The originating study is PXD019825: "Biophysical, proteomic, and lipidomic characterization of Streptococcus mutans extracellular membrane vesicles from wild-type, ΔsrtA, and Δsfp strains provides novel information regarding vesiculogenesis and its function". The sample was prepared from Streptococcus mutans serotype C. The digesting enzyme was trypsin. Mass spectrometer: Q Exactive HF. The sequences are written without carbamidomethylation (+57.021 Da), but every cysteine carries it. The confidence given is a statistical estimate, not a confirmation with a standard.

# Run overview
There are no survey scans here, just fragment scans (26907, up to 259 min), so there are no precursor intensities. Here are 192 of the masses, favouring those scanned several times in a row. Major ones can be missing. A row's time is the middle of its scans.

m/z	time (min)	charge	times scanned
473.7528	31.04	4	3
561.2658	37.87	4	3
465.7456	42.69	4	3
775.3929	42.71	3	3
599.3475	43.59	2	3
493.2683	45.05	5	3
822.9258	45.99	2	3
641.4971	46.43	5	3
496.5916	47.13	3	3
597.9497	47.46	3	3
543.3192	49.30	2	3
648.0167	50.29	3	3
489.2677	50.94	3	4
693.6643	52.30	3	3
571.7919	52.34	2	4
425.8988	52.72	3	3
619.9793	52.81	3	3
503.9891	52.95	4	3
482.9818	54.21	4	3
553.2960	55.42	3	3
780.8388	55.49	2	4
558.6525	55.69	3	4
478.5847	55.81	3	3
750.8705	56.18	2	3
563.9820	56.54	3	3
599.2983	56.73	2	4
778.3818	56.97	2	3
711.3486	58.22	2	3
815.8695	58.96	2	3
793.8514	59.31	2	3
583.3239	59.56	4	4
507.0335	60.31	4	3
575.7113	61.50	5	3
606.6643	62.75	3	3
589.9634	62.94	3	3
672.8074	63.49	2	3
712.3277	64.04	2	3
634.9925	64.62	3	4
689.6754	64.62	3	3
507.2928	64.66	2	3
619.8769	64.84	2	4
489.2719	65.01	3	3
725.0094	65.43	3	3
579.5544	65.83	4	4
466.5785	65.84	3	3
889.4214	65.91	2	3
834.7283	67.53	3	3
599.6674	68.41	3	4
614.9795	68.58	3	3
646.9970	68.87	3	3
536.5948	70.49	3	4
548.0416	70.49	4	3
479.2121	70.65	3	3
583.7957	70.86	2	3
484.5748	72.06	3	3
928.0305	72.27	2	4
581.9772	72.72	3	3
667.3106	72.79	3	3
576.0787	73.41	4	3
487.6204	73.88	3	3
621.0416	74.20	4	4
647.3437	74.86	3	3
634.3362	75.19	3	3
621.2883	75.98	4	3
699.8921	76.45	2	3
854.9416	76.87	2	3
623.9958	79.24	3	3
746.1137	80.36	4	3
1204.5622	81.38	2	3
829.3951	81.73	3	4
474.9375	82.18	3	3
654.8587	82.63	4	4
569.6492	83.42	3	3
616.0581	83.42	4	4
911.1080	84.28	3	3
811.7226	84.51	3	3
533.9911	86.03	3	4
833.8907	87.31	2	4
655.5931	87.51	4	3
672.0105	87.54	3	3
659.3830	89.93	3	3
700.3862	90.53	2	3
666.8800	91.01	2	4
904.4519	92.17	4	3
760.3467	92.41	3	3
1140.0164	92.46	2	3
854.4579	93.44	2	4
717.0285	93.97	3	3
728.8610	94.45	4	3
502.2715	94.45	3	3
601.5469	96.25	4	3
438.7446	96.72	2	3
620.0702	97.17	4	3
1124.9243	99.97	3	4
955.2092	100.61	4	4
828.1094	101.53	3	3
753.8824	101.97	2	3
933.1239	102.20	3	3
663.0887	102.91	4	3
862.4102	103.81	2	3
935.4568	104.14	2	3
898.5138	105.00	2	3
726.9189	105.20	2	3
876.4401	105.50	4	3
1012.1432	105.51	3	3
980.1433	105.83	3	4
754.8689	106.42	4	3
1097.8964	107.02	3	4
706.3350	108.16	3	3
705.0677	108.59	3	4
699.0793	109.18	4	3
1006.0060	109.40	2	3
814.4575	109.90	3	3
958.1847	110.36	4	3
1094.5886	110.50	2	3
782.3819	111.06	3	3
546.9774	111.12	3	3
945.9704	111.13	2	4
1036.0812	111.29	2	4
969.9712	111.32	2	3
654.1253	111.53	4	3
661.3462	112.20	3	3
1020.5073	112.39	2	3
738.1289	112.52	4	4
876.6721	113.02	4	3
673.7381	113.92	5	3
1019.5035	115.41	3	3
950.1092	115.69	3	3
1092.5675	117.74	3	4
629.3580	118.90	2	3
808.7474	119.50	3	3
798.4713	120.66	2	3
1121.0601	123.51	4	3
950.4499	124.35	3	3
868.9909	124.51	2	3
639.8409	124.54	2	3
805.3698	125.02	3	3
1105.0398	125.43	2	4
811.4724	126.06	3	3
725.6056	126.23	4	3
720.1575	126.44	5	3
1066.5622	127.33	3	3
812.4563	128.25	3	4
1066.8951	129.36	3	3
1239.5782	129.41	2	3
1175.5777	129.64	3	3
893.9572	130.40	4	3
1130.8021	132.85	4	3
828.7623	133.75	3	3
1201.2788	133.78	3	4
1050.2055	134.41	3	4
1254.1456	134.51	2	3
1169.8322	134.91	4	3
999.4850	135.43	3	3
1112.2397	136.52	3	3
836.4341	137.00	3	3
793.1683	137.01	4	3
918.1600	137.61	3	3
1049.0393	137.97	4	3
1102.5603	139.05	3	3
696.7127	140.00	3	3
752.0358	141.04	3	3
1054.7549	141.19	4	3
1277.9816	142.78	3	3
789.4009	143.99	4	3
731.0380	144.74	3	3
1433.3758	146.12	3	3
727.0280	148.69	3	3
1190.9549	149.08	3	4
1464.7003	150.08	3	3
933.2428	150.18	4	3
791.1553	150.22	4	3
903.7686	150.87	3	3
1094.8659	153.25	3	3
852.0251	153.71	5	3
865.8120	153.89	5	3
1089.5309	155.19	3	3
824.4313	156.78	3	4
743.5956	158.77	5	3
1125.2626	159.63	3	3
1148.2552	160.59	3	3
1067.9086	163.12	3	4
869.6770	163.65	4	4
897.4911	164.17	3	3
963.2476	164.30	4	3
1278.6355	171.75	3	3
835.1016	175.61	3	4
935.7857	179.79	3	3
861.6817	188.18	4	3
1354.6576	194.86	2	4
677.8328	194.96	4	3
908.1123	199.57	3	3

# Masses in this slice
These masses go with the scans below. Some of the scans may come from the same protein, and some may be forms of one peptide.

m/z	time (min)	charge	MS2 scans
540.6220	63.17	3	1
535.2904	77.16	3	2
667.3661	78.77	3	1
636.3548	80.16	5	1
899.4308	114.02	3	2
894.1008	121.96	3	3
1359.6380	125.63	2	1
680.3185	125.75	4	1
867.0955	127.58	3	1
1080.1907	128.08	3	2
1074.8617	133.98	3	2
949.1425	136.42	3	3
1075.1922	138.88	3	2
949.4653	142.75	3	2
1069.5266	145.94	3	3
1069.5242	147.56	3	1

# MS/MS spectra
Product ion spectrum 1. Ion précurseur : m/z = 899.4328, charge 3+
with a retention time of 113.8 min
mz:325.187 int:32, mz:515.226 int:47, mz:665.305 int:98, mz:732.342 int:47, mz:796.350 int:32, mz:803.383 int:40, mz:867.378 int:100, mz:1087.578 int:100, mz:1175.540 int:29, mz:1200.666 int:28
Possible peptides:
- EAGAWPVQFGTITVSDGIAMGTQGM(ox)R (possible, 60%)
Fragment matches:
325.19  internal PVQ
515.23  b5
665.31  y6
732.34  y7-CH4SO
796.35  y7
803.38  y8-CH4SO
867.38  y8
1175.54  y12-CH4SO

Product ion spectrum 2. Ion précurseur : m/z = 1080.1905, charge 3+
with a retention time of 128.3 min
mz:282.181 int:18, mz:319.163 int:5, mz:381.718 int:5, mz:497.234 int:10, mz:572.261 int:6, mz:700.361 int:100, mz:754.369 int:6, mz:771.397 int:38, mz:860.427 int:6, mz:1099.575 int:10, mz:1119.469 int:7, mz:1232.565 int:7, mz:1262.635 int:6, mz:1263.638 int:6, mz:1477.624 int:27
Possible peptides:
- NMPGSVIAM(ox)ANM(ox)DIPAIFAYGGTIAPGNLDGK (unlikely, 20%)
- NM(ox)PGSVIAM(ox)ANMDIPAIFAYGGTIAPGNLDGK (unlikely, 20%)
- NM(ox)PGSVIAMANM(ox)DIPAIFAYGGTIAPGNLDGK (unlikely, 15%)
Fragment matches for the first candidate:
282.18  internal IPA
319.16  y3
497.23  internal PGNLD
700.36  y7
754.37  y8-NH3
771.40  y8
1099.58  y12
1262.64  y13
1263.64  y13 M+1
1477.62  b14

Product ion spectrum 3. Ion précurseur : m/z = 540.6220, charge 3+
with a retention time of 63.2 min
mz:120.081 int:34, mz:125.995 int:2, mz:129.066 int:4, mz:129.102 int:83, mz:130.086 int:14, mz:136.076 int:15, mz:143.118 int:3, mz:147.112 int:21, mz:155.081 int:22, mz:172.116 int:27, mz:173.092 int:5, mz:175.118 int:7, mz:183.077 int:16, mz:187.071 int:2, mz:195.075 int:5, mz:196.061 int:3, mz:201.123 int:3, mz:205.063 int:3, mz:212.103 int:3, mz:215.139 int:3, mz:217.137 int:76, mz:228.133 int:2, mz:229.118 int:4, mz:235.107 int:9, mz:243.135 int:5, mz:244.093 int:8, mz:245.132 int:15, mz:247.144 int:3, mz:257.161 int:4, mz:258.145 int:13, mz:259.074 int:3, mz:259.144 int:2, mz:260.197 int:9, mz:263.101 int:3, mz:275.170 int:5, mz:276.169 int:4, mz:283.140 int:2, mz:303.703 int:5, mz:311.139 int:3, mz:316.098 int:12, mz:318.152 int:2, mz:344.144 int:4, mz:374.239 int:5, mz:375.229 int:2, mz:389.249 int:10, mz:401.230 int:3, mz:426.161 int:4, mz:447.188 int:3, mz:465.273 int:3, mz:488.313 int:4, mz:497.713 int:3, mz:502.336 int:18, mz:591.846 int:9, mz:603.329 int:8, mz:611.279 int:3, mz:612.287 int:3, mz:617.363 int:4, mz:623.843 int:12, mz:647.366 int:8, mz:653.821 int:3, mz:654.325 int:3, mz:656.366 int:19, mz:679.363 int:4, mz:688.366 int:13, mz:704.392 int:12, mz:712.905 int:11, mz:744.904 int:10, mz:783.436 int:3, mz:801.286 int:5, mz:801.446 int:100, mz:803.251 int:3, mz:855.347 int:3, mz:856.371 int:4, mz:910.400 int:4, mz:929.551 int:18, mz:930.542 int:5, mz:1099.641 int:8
Possible peptides:
- MLEM(ox)GLKPSDILTR (confident, 99%)
Fragment matches:
175.12  y1
201.12  internal DI-CO
205.06  internal M(ox)G
215.14  internal LT
217.14  a2
229.12  internal DI
243.14  internal LE
245.13  b2
259.14  y2-NH3
276.17  y2
389.25  y3
401.23  y7^2
447.19  internal LEM(ox)G
465.27  y8^2
502.34  y4
591.85  y11-CH4SO^2
617.36  y5
623.84  y11^2
656.37  y12-CH4SO^2
679.36  y12-H2O^2
688.37  y12^2
704.39  y6
712.91  y13-CH4SO^2
744.90  y13^2
783.44  y7-H2O
801.45  y7
929.55  y8
1099.64  y10

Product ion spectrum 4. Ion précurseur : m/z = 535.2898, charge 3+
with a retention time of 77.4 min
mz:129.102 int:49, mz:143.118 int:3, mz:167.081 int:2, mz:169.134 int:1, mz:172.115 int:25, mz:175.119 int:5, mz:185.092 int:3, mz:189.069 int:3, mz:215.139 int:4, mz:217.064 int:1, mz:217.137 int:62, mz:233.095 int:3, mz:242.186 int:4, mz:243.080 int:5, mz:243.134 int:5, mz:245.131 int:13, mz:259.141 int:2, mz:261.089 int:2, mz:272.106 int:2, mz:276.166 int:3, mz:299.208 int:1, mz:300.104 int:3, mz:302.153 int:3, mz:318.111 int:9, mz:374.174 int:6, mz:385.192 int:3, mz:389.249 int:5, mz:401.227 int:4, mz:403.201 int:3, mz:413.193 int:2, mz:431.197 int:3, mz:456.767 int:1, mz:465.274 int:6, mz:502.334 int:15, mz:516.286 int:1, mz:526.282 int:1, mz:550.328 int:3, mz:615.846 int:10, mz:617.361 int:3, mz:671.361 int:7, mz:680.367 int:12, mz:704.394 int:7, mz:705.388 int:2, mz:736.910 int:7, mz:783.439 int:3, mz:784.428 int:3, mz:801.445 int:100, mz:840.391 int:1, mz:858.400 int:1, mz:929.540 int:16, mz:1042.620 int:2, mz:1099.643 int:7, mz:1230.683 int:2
Compared with scan 3, the neutral mass is about 16.00 Da lighter. Shared peaks include scan 3's y4, y5, y6, y7, y7^2, y8, y8^2 and y10. Shifted by that mass, divided by the ion's charge: that scan's y11^2 to 615.85, y12^2 to 680.37, y13^2 to 736.91.
Possible peptides:
- MLEMGLKPSDILTR (confident, 99%)
Fragment matches:
167.08  internal PS-H2O
175.12  y1
185.09  internal PS
189.07  internal MG
215.14  internal LT
217.14  a2
233.10  internal EM-CO
242.19  internal LK
243.08  internal EM-H2O
243.13  internal LE
245.13  b2
259.14  y2-NH3
261.09  internal EM
276.17  y2
299.21  internal GLK
302.15  internal MGL
318.11  internal EMG
374.17  b3
389.25  y3
401.23  y7^2
431.20  internal LEMG
465.27  y8^2
502.33  y4
550.33  y10^2
615.85  y11^2
617.36  y5
671.36  y12-H2O^2
680.37  y12^2
704.39  y6
736.91  y13^2
783.44  y7-H2O
801.45  y7
929.54  y8
1042.62  y9
1099.64  y10
1230.68  y11

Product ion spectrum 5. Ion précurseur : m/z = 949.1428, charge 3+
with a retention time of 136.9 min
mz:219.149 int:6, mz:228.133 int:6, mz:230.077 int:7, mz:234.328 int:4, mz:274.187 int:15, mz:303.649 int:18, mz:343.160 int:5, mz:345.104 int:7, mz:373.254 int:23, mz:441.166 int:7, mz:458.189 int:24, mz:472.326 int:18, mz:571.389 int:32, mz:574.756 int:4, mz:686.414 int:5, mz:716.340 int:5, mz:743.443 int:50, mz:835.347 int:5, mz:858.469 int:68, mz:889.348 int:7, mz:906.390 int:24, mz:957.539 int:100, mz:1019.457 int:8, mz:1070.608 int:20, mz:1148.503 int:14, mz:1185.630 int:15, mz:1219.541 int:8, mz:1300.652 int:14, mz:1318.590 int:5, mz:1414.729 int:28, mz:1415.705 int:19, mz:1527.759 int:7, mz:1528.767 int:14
Possible peptides:
- VFNSEEEAIEAVLNDDIVDGDVVVVR (confident, 99%)
Fragment matches:
219.15  a2
228.13  internal LN
230.08  internal ND
274.19  y2
343.16  internal LND
345.10  internal NDD
373.25  y3
458.19  internal LNDD
472.33  y4
571.39  y5
686.41  y6
743.44  y7
835.35  b7
858.47  y8
889.35  b8-NH3
906.39  b8
957.54  y9
1019.46  b9
1070.61  y10
1148.50  b10
1185.63  y11
1219.54  b11
1300.65  y12
1414.73  y13
1527.76  b14-H2O

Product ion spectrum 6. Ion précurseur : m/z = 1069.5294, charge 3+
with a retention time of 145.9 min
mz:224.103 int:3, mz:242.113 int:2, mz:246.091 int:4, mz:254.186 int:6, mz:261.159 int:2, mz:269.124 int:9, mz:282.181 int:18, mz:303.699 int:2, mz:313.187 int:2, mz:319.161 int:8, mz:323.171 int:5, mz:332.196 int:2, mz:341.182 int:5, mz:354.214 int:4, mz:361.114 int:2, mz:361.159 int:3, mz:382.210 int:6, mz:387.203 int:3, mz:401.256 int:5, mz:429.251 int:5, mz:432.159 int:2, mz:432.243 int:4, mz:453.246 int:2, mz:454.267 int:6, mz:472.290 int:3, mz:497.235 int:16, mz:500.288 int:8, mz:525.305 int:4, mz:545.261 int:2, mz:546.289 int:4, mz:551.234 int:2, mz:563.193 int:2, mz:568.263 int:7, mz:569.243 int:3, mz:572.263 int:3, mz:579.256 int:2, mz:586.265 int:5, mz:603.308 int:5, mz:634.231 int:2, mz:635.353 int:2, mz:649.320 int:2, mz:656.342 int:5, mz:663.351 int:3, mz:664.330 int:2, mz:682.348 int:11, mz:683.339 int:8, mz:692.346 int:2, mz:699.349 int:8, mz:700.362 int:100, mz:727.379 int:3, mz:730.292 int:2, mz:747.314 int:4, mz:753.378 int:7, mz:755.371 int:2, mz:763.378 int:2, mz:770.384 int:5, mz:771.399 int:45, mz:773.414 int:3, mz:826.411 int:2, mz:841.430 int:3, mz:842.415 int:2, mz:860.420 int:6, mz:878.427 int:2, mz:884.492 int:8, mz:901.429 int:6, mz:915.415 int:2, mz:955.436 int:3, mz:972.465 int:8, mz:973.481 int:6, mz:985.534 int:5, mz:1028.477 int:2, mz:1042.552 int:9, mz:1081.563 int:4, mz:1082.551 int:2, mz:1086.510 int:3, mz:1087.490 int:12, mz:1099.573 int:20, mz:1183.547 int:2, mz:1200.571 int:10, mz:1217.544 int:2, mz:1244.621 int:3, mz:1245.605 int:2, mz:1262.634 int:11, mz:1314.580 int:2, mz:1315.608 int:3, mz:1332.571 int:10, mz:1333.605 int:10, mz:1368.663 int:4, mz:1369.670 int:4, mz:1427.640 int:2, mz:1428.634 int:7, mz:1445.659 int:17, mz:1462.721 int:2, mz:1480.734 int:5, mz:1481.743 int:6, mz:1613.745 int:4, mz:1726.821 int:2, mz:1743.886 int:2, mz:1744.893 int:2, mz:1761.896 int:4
Possible peptides:
- NMPGSVIAMANMDIPAIFAYGGTIAPGNLDGK (confident, 99%)
Fragment matches:
224.10  internal PGS-H2O
242.11  internal PGS
246.09  b2
261.16  internal IF
269.12  internal PGN
282.18  internal IPA
319.16  y3
332.20  internal AIF
341.18  internal PGSV
361.11  internal NMD
382.21  internal PGNL
387.20  internal IAMA
429.25  internal PAIF
432.24  y4
454.27  internal PGSVI
497.24  internal PGNLD
500.29  internal PAIFA
525.31  internal PGSVIA
546.29  y5
569.24  b6-NH3
586.27  b6
603.31  y6
663.35  internal PAIFAY
682.35  y7-H2O
683.34  y7-NH3
699.35  b7
700.36  y7
770.38  b8
771.40  y8
884.49  y9
901.43  b9
955.44  b10-NH3
972.47  b10
985.53  y10
1042.55  y11
1081.56  y12-H2O
1082.55  y12-NH3
1086.51  b11
1099.57  y12
1217.54  b12
1244.62  y13-H2O
1245.61  y13-NH3
1262.63  y13
1332.57  b13
1427.64  b14-H2O
1428.63  b14-NH3
1445.66  b14
1462.72  y15-H2O
1480.73  y15
1481.74  y15 M+1
1613.75  b16
1726.82  b17
1743.89  y18-H2O
1744.89  y18-NH3
1761.90  y18

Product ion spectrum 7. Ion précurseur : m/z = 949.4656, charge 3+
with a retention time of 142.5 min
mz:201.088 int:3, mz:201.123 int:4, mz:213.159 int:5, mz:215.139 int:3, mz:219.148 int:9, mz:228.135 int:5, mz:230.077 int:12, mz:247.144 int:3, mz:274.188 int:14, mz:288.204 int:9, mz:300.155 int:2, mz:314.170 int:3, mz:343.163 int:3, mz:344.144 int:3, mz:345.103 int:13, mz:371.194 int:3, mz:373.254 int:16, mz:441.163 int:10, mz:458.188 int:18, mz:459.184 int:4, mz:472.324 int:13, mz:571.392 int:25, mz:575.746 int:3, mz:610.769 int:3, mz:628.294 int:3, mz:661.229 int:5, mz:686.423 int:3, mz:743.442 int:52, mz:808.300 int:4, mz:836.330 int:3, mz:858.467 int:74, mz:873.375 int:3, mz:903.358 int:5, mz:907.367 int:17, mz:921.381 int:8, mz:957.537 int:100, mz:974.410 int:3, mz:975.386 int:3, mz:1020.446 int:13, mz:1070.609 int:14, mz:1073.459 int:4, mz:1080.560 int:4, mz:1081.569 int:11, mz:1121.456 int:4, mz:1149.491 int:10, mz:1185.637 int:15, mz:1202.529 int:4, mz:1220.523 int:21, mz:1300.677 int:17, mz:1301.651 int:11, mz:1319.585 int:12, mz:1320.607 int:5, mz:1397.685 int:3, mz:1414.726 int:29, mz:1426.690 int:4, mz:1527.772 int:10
Against scan 5, the neutral mass is about 0.97 Da heavier. Shared peaks include that scan's y6, y7, y8, y9, y10, y11, y12 and y13. Moved by the same mass: scan 5's b7 to 836.33, b8 to 907.37, b9 to 1020.45, b10 to 1149.49, b11 to 1220.52.
Possible peptides:
- VFN(deam)SEEEAIEAVLNDDIVDGDVVVVR (probable, 90%)
Fragment matches:
201.09  internal EA
213.16  internal VL
219.15  a2
228.14  internal LN
230.08  internal ND
247.14  b2
274.19  y2
300.16  internal EAV
314.17  internal EAI
343.16  internal LND
344.14  internal DDI
345.10  internal NDD
371.19  internal GDVV
373.25  y3
458.19  internal LNDD
472.32  y4
571.39  y5
686.42  y6
743.44  y7
836.33  b7
858.47  y8
907.37  b8
957.54  y9
1020.45  b9
1070.61  y10
1149.49  b10
1185.64  y11
1202.53  b11-H2O
1220.52  b11
1300.68  y12
1319.59  b12
1397.69  y13-NH3
1414.73  y13

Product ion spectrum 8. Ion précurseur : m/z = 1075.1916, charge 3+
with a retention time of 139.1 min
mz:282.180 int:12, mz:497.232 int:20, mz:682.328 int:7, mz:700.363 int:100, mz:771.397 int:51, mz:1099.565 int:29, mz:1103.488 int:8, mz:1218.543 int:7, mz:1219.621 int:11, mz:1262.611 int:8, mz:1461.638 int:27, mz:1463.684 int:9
Possible peptides:
- NMPGSVIAM(ox)ANMDIPAIFAYGGTIAPGNLDGK via the M+1 peak (unlikely, 30%)
- NMPGSVIAMANM(ox)DIPAIFAYGGTIAPGNLDGK via the M+1 peak (unlikely, 20%)
- NM(ox)PGSVIAMANMDIPAIFAYGGTIAPGNLDGK via the M+1 peak (unlikely, 10%)
Fragment matches for the first candidate:
282.18  internal IPA
497.23  internal PGNLD
682.33  b7-NH3
700.36  y7
771.40  y8
1099.57  y12
1262.61  y25^2
1461.64  b14

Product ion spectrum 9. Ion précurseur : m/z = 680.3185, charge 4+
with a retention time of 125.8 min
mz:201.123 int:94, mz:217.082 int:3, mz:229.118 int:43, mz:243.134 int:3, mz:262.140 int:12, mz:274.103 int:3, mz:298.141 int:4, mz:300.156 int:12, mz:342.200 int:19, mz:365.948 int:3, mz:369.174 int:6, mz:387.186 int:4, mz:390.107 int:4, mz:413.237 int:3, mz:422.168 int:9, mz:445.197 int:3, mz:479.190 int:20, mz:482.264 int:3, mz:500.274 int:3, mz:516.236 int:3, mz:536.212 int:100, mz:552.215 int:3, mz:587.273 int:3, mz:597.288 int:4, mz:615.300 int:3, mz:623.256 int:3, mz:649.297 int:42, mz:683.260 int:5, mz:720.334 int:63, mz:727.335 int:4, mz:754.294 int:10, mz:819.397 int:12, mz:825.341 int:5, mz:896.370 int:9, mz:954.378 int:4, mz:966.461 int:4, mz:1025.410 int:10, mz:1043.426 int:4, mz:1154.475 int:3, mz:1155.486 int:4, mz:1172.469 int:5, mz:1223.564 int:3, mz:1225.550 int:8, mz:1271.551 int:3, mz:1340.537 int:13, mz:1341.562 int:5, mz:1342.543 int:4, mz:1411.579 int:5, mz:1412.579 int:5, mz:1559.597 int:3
Possible peptides:
- DIIADSIEAAMGGHNADAFVAIGGCDK (confident, 98%)
Fragment matches:
201.12  a2
229.12  b2
243.13  internal IE
262.14  y2
274.10  internal ADS
300.16  internal IAD
342.20  b3
387.19  internal IADS
390.11  internal GGCD
413.24  b4
422.17  y3
479.19  y4
536.21  y5
597.29  b6-H2O
615.30  b6
649.30  y6
720.33  y7
819.40  y8
966.46  y9
1223.56  y12

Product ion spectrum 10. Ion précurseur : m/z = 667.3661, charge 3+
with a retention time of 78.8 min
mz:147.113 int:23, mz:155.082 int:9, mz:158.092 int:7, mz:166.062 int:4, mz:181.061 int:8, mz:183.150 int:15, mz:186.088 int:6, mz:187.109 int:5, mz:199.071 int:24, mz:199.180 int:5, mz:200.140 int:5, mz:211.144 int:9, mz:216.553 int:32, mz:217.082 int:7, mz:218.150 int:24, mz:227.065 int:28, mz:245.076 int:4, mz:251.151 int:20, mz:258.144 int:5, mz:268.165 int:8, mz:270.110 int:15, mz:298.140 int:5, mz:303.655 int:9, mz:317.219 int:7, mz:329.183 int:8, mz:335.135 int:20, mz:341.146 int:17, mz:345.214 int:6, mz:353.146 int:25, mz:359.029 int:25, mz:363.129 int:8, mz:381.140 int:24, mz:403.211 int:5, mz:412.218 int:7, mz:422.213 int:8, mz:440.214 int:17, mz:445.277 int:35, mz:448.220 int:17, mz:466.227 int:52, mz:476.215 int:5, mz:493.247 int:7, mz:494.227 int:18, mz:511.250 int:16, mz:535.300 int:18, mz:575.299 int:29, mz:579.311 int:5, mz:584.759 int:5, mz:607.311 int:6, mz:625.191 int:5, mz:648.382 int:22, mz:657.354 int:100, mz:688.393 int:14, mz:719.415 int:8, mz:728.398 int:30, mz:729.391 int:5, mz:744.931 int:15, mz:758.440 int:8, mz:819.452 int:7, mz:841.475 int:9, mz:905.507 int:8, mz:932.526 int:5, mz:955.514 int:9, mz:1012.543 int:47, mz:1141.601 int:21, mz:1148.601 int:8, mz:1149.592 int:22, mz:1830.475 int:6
Possible peptides:
- EDGPLIILHGNLAPDGAVAK (confident, 99%)
Fragment matches:
147.11  y1
155.08  internal GP
183.15  internal PL-CO
200.14  y2-H2O
211.14  internal PL
217.08  a2
218.15  y2
227.07  b2-H2O
245.08  b2
251.15  internal LH
268.17  internal GPL
270.11  internal DGP
317.22  y3
329.18  y7^2
341.15  internal APDG
381.14  b4-H2O
422.21  internal LHGN
440.21  internal PDGAV
445.28  y5
494.23  b5-H2O
511.25  internal PDGAVA
575.30  y12^2
607.31  b6-H2O
657.35  y7
688.39  y14^2
728.40  y8
744.93  y15^2
841.48  y9
955.51  y10
1012.54  y11
1141.60  b11-H2O
1149.59  y12

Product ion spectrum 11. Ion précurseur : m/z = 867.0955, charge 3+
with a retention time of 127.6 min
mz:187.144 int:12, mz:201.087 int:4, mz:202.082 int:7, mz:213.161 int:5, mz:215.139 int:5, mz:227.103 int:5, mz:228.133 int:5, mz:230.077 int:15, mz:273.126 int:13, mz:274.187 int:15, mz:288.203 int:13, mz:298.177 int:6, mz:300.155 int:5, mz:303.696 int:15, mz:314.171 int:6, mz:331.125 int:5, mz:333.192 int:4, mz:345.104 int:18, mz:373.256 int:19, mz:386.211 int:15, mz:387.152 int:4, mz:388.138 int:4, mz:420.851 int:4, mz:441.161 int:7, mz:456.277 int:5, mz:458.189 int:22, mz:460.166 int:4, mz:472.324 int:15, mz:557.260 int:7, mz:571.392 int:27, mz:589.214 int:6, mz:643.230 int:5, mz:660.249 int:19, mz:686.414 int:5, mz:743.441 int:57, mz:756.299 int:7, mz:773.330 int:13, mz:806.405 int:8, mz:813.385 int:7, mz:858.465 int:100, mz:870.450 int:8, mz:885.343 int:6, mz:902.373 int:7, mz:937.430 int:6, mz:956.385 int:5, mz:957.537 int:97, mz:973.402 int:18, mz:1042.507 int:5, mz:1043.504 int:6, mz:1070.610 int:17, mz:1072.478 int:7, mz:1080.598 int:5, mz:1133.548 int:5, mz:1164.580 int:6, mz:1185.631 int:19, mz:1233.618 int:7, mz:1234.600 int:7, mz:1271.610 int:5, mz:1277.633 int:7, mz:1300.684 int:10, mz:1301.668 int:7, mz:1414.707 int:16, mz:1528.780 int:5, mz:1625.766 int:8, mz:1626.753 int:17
Compared with scan 5, this peptide measures about 246.14 Da lighter. Recurring here: scan 5's y5, y6, y7, y8, y9, y10, y11 and y13. Moved by the same mass: that scan's b7 to 589.21 (b5 here), b8 to 660.25 (b6 here), b9 to 773.33 (b7 here), b10 to 902.37 (b8 here), b11 to 973.40 (b9 here).
Possible peptides:
- NSEEEAIEAVLNDDIVDGDVVVVR (confident, 99%)
Fragment matches:
201.09  internal EA
202.08  b2
213.16  internal VL
228.13  internal LN
230.08  internal ND
274.19  y2
300.16  internal EAV
314.17  internal EAI
331.13  b3
345.10  internal NDD
373.26  y3
387.15  internal VDGD
388.14  internal EEE
458.19  internal LNDD
460.17  b4
472.32  y4
571.39  y5
589.21  b5
660.25  b6
686.41  y6
743.44  y7
756.30  b7-NH3
773.33  b7
858.47  y8
885.34  b8-NH3
902.37  b8
956.39  b9-NH3
957.54  y9
973.40  b9
1070.61  y10
1072.48  b10
1185.63  y11
1234.60  y23-NH3^2
1300.68  y12
1414.71  y13

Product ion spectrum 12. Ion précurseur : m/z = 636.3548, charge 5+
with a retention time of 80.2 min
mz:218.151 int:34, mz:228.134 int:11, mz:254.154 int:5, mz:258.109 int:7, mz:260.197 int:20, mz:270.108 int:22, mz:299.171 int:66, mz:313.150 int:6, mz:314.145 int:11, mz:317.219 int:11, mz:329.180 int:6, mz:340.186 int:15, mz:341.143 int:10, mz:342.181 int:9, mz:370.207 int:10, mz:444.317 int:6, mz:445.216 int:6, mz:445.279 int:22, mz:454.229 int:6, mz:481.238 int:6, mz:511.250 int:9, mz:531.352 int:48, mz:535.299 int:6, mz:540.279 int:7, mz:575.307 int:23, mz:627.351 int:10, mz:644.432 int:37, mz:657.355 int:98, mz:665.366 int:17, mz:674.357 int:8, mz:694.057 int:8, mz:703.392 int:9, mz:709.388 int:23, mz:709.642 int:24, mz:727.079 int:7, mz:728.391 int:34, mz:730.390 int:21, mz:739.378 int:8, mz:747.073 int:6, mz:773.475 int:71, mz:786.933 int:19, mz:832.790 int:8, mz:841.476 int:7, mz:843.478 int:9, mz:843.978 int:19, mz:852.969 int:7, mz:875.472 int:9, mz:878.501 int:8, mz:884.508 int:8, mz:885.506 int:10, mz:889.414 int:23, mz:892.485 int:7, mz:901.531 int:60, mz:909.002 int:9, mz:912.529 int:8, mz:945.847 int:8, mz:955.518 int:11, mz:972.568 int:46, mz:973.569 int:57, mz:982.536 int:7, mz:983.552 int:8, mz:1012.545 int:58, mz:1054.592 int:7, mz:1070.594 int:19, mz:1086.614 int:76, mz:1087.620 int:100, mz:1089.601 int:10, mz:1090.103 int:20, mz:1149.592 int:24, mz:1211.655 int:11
Relative to scan 10, this peptide measures about 1177.66 Da heavier. The peaks in common include that scan's y7, y7^2, y8, y9, y10, y11, y12 and y12^2.
Possible peptides:
- VIMPLENPKREDGPLIILHGNLAPDGAVAK (probable, 90%)
Fragment matches:
218.15  y2
228.13  internal GAV
270.11  internal DGP
317.22  y3
329.18  y7^2
340.19  internal PLE
341.14  internal ENP
342.18  internal IMP
445.28  y5
454.23  internal PLEN
511.25  internal PDGAVA
575.31  y12^2
657.36  y7
665.37  b6-H2O
728.39  y8
841.48  y9
875.47  y25^3
878.50  y18^2
955.52  y10
1012.55  y11
1149.59  y12
Likely co-fragmented peptide: AINAQEISALIK (2+), giving y2 260.20, b3 299.17, b4 370.21, y4 444.32, y5 531.35, y6 644.43, y7 773.48, y8 901.53, y9 972.57, y10 1086.61

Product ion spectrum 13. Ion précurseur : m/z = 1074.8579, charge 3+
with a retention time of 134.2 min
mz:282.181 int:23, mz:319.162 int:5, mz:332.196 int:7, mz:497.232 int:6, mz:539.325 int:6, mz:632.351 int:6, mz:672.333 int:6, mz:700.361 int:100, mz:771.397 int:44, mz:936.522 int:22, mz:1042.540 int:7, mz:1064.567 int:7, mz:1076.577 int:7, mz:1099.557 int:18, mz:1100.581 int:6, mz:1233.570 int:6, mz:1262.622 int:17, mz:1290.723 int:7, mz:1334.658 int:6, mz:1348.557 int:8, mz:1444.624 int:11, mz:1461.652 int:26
Possible peptides:
- NMPGSVIAM(ox)ANMDIPAIFAYGGTIAPGNLDGK (unlikely, 35%)
- NM(ox)PGSVIAMANMDIPAIFAYGGTIAPGNLDGK (unlikely, 25%)
- NMPGSVIAMANM(ox)DIPAIFAYGGTIAPGNLDGK (unlikely, 25%)
Fragment matches for the first candidate:
282.18  internal IPA
319.16  y3
332.20  internal AIF
497.23  internal PGNLD
700.36  y7
771.40  y8
1042.54  y11
1099.56  y12
1262.62  y13
1348.56  b13
1444.62  b14-NH3
1461.65  b14

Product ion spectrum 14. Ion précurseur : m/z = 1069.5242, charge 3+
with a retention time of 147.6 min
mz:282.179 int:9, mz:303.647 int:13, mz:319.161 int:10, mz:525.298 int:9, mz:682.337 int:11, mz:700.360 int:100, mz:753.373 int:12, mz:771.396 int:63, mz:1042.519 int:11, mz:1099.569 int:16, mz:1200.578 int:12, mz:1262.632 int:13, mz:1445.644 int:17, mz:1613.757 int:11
The same precursor as scan 6, but 2 min later. Shared peaks include that scan's b14, y3, y7, y8, y12 and y13.
Possible peptides:
- NMPGSVIAMANMDIPAIFAYGGTIAPGNLDGK (possible, 60%)
Fragment matches:
282.18  internal IPA
319.16  y3
525.30  internal PGSVIA
700.36  y7
771.40  y8
1099.57  y12
1262.63  y13
1445.64  b14

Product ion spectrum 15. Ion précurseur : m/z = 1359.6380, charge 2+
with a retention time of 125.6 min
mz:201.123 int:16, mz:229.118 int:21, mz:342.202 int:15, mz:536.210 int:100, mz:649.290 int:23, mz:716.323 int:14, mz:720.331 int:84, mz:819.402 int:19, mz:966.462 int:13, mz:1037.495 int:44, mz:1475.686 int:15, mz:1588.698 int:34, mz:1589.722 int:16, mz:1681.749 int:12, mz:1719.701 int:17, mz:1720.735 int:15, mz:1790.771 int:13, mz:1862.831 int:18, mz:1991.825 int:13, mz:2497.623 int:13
Same neutral mass as scan 9, at another charge and at about the same time. Shared peaks include scan 9's b2, b3, y5, y6, y7, y8 and y9.
Possible peptides:
- DIIADSIEAAMGGHNADAFVAIGGCDK (probable, 90%)
Fragment matches:
201.12  a2
229.12  b2
342.20  b3
536.21  y5
649.29  y6
720.33  y7
819.40  y8
966.46  y9
1037.50  y10
1588.70  y16
1681.75  b17
1790.77  y18

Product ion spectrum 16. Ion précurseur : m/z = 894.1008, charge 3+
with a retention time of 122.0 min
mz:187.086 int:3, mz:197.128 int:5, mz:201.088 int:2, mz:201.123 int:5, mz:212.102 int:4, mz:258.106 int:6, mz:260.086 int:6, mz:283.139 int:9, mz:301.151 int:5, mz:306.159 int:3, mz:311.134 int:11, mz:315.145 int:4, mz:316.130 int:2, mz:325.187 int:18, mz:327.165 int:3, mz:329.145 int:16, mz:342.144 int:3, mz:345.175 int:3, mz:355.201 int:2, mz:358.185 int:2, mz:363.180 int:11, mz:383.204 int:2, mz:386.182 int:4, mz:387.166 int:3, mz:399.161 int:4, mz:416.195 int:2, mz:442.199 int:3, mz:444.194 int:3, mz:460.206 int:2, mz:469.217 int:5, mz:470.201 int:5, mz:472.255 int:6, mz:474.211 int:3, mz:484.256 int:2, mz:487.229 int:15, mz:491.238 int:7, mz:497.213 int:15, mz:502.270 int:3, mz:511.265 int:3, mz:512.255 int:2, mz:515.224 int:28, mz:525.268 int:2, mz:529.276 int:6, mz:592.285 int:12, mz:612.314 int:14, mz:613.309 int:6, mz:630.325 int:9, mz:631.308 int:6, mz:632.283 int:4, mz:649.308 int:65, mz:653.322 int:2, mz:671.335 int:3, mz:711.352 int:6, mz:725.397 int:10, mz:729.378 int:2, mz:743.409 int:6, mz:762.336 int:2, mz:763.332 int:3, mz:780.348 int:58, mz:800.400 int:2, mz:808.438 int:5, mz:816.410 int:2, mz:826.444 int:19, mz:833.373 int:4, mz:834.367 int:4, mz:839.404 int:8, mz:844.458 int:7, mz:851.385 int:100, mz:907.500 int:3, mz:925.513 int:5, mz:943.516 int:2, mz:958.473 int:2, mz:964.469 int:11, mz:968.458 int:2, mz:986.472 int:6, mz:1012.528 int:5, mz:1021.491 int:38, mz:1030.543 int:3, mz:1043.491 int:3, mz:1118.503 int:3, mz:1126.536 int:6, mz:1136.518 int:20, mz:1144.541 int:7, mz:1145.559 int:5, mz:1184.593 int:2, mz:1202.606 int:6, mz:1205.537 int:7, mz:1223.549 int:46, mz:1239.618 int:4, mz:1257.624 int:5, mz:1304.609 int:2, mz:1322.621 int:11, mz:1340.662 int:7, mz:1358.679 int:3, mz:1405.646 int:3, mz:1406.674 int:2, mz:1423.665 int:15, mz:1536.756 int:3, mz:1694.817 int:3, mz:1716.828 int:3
Possible peptides:
- EAGAWPVQFGTITVSDGIAMGTQGMR (confident, 99%)
Fragment matches:
197.13  internal PV
201.09  b2
201.12  internal TV
258.11  b3
260.09  internal SDG
301.15  a4
306.16  y2
311.13  b4-H2O
315.15  internal GAW
325.19  internal PVQ
329.15  b4
363.18  y3
383.20  internal WPV
386.18  internal AGAW
472.26  internal PVQF
474.21  y4-NH3
487.23  a5
491.24  y4
497.21  b5-H2O
511.27  internal WPVQ
515.22  b5
529.28  internal PVQFG
592.29  y5
630.33  internal PVQFGT
632.28  y6-NH3
649.31  y6
762.34  y7-H2O
780.35  y7
833.37  y8-H2O
839.40  b8
851.39  y8
958.47  a9
964.47  y9
968.46  b9-H2O
986.47  b9
1021.49  y10
1043.49  b10
1118.50  y11-H2O
1126.54  b11-H2O
1136.52  y11
1144.54  b11
1205.54  y12-H2O
1223.55  y12
1239.62  b12-H2O
1257.62  b12
1304.61  y13-H2O
1322.62  y13
1340.66  b13-H2O
1358.68  b13
1405.65  y14-H2O
1423.67  y14
1536.76  y15
1694.82  y17
1716.83  b17

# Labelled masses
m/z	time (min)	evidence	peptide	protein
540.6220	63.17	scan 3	MLEM(ox)GLKPSDILTR	ilvD
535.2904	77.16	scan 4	MLEMGLKPSDILTR	ilvD
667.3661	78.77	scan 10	EDGPLIILHGNLAPDGAVAK	ilvD
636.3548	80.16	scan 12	VIMPLENPKREDGPLIILHGNLAPDGAVAK	ilvD
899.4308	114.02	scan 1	EAGAWPVQFGTITVSDGIAMGTQGM(ox)R (uncertain)	ilvD, if the peptide is right
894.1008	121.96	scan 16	EAGAWPVQFGTITVSDGIAMGTQGMR	ilvD
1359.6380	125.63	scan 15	DIIADSIEAAMGGHNADAFVAIGGCDK	ilvD
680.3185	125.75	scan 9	DIIADSIEAAMGGHNADAFVAIGGCDK	ilvD
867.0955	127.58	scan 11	NSEEEAIEAVLNDDIVDGDVVVVR	ilvD
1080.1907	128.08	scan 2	NMPGSVIAM(ox)ANM(ox)DIPAIFAYGGTIAPGNLDGK (only a guess)	ilvD, if the peptide is right
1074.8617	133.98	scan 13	NMPGSVIAM(ox)ANMDIPAIFAYGGTIAPGNLDGK (site uncertain)	ilvD
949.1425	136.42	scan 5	VFNSEEEAIEAVLNDDIVDGDVVVVR	ilvD
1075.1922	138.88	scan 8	NMPGSVIAM(ox)ANMDIPAIFAYGGTIAPGNLDGK via the M+1 peak (only a guess)	ilvD, if the peptide is right
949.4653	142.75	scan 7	VFN(deam)SEEEAIEAVLNDDIVDGDVVVVR	ilvD
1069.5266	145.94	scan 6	NMPGSVIAMANMDIPAIFAYGGTIAPGNLDGK	ilvD
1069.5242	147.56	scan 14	NMPGSVIAMANMDIPAIFAYGGTIAPGNLDGK (uncertain)	ilvD, if the peptide is right

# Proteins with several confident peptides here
- Scans 3, 4, 5, 6, 7, 9, 10, 11, 12, 13, 15 and 16: 8 peptides of Dihydroxy-acid dehydratase (ilvD, Q8DRT7). These scans cover residues 73-98, 105-163, 248-261, 371-400 and 415-440 of its 571 residues. Scans 1, 2, 8 and 14 may belong here too.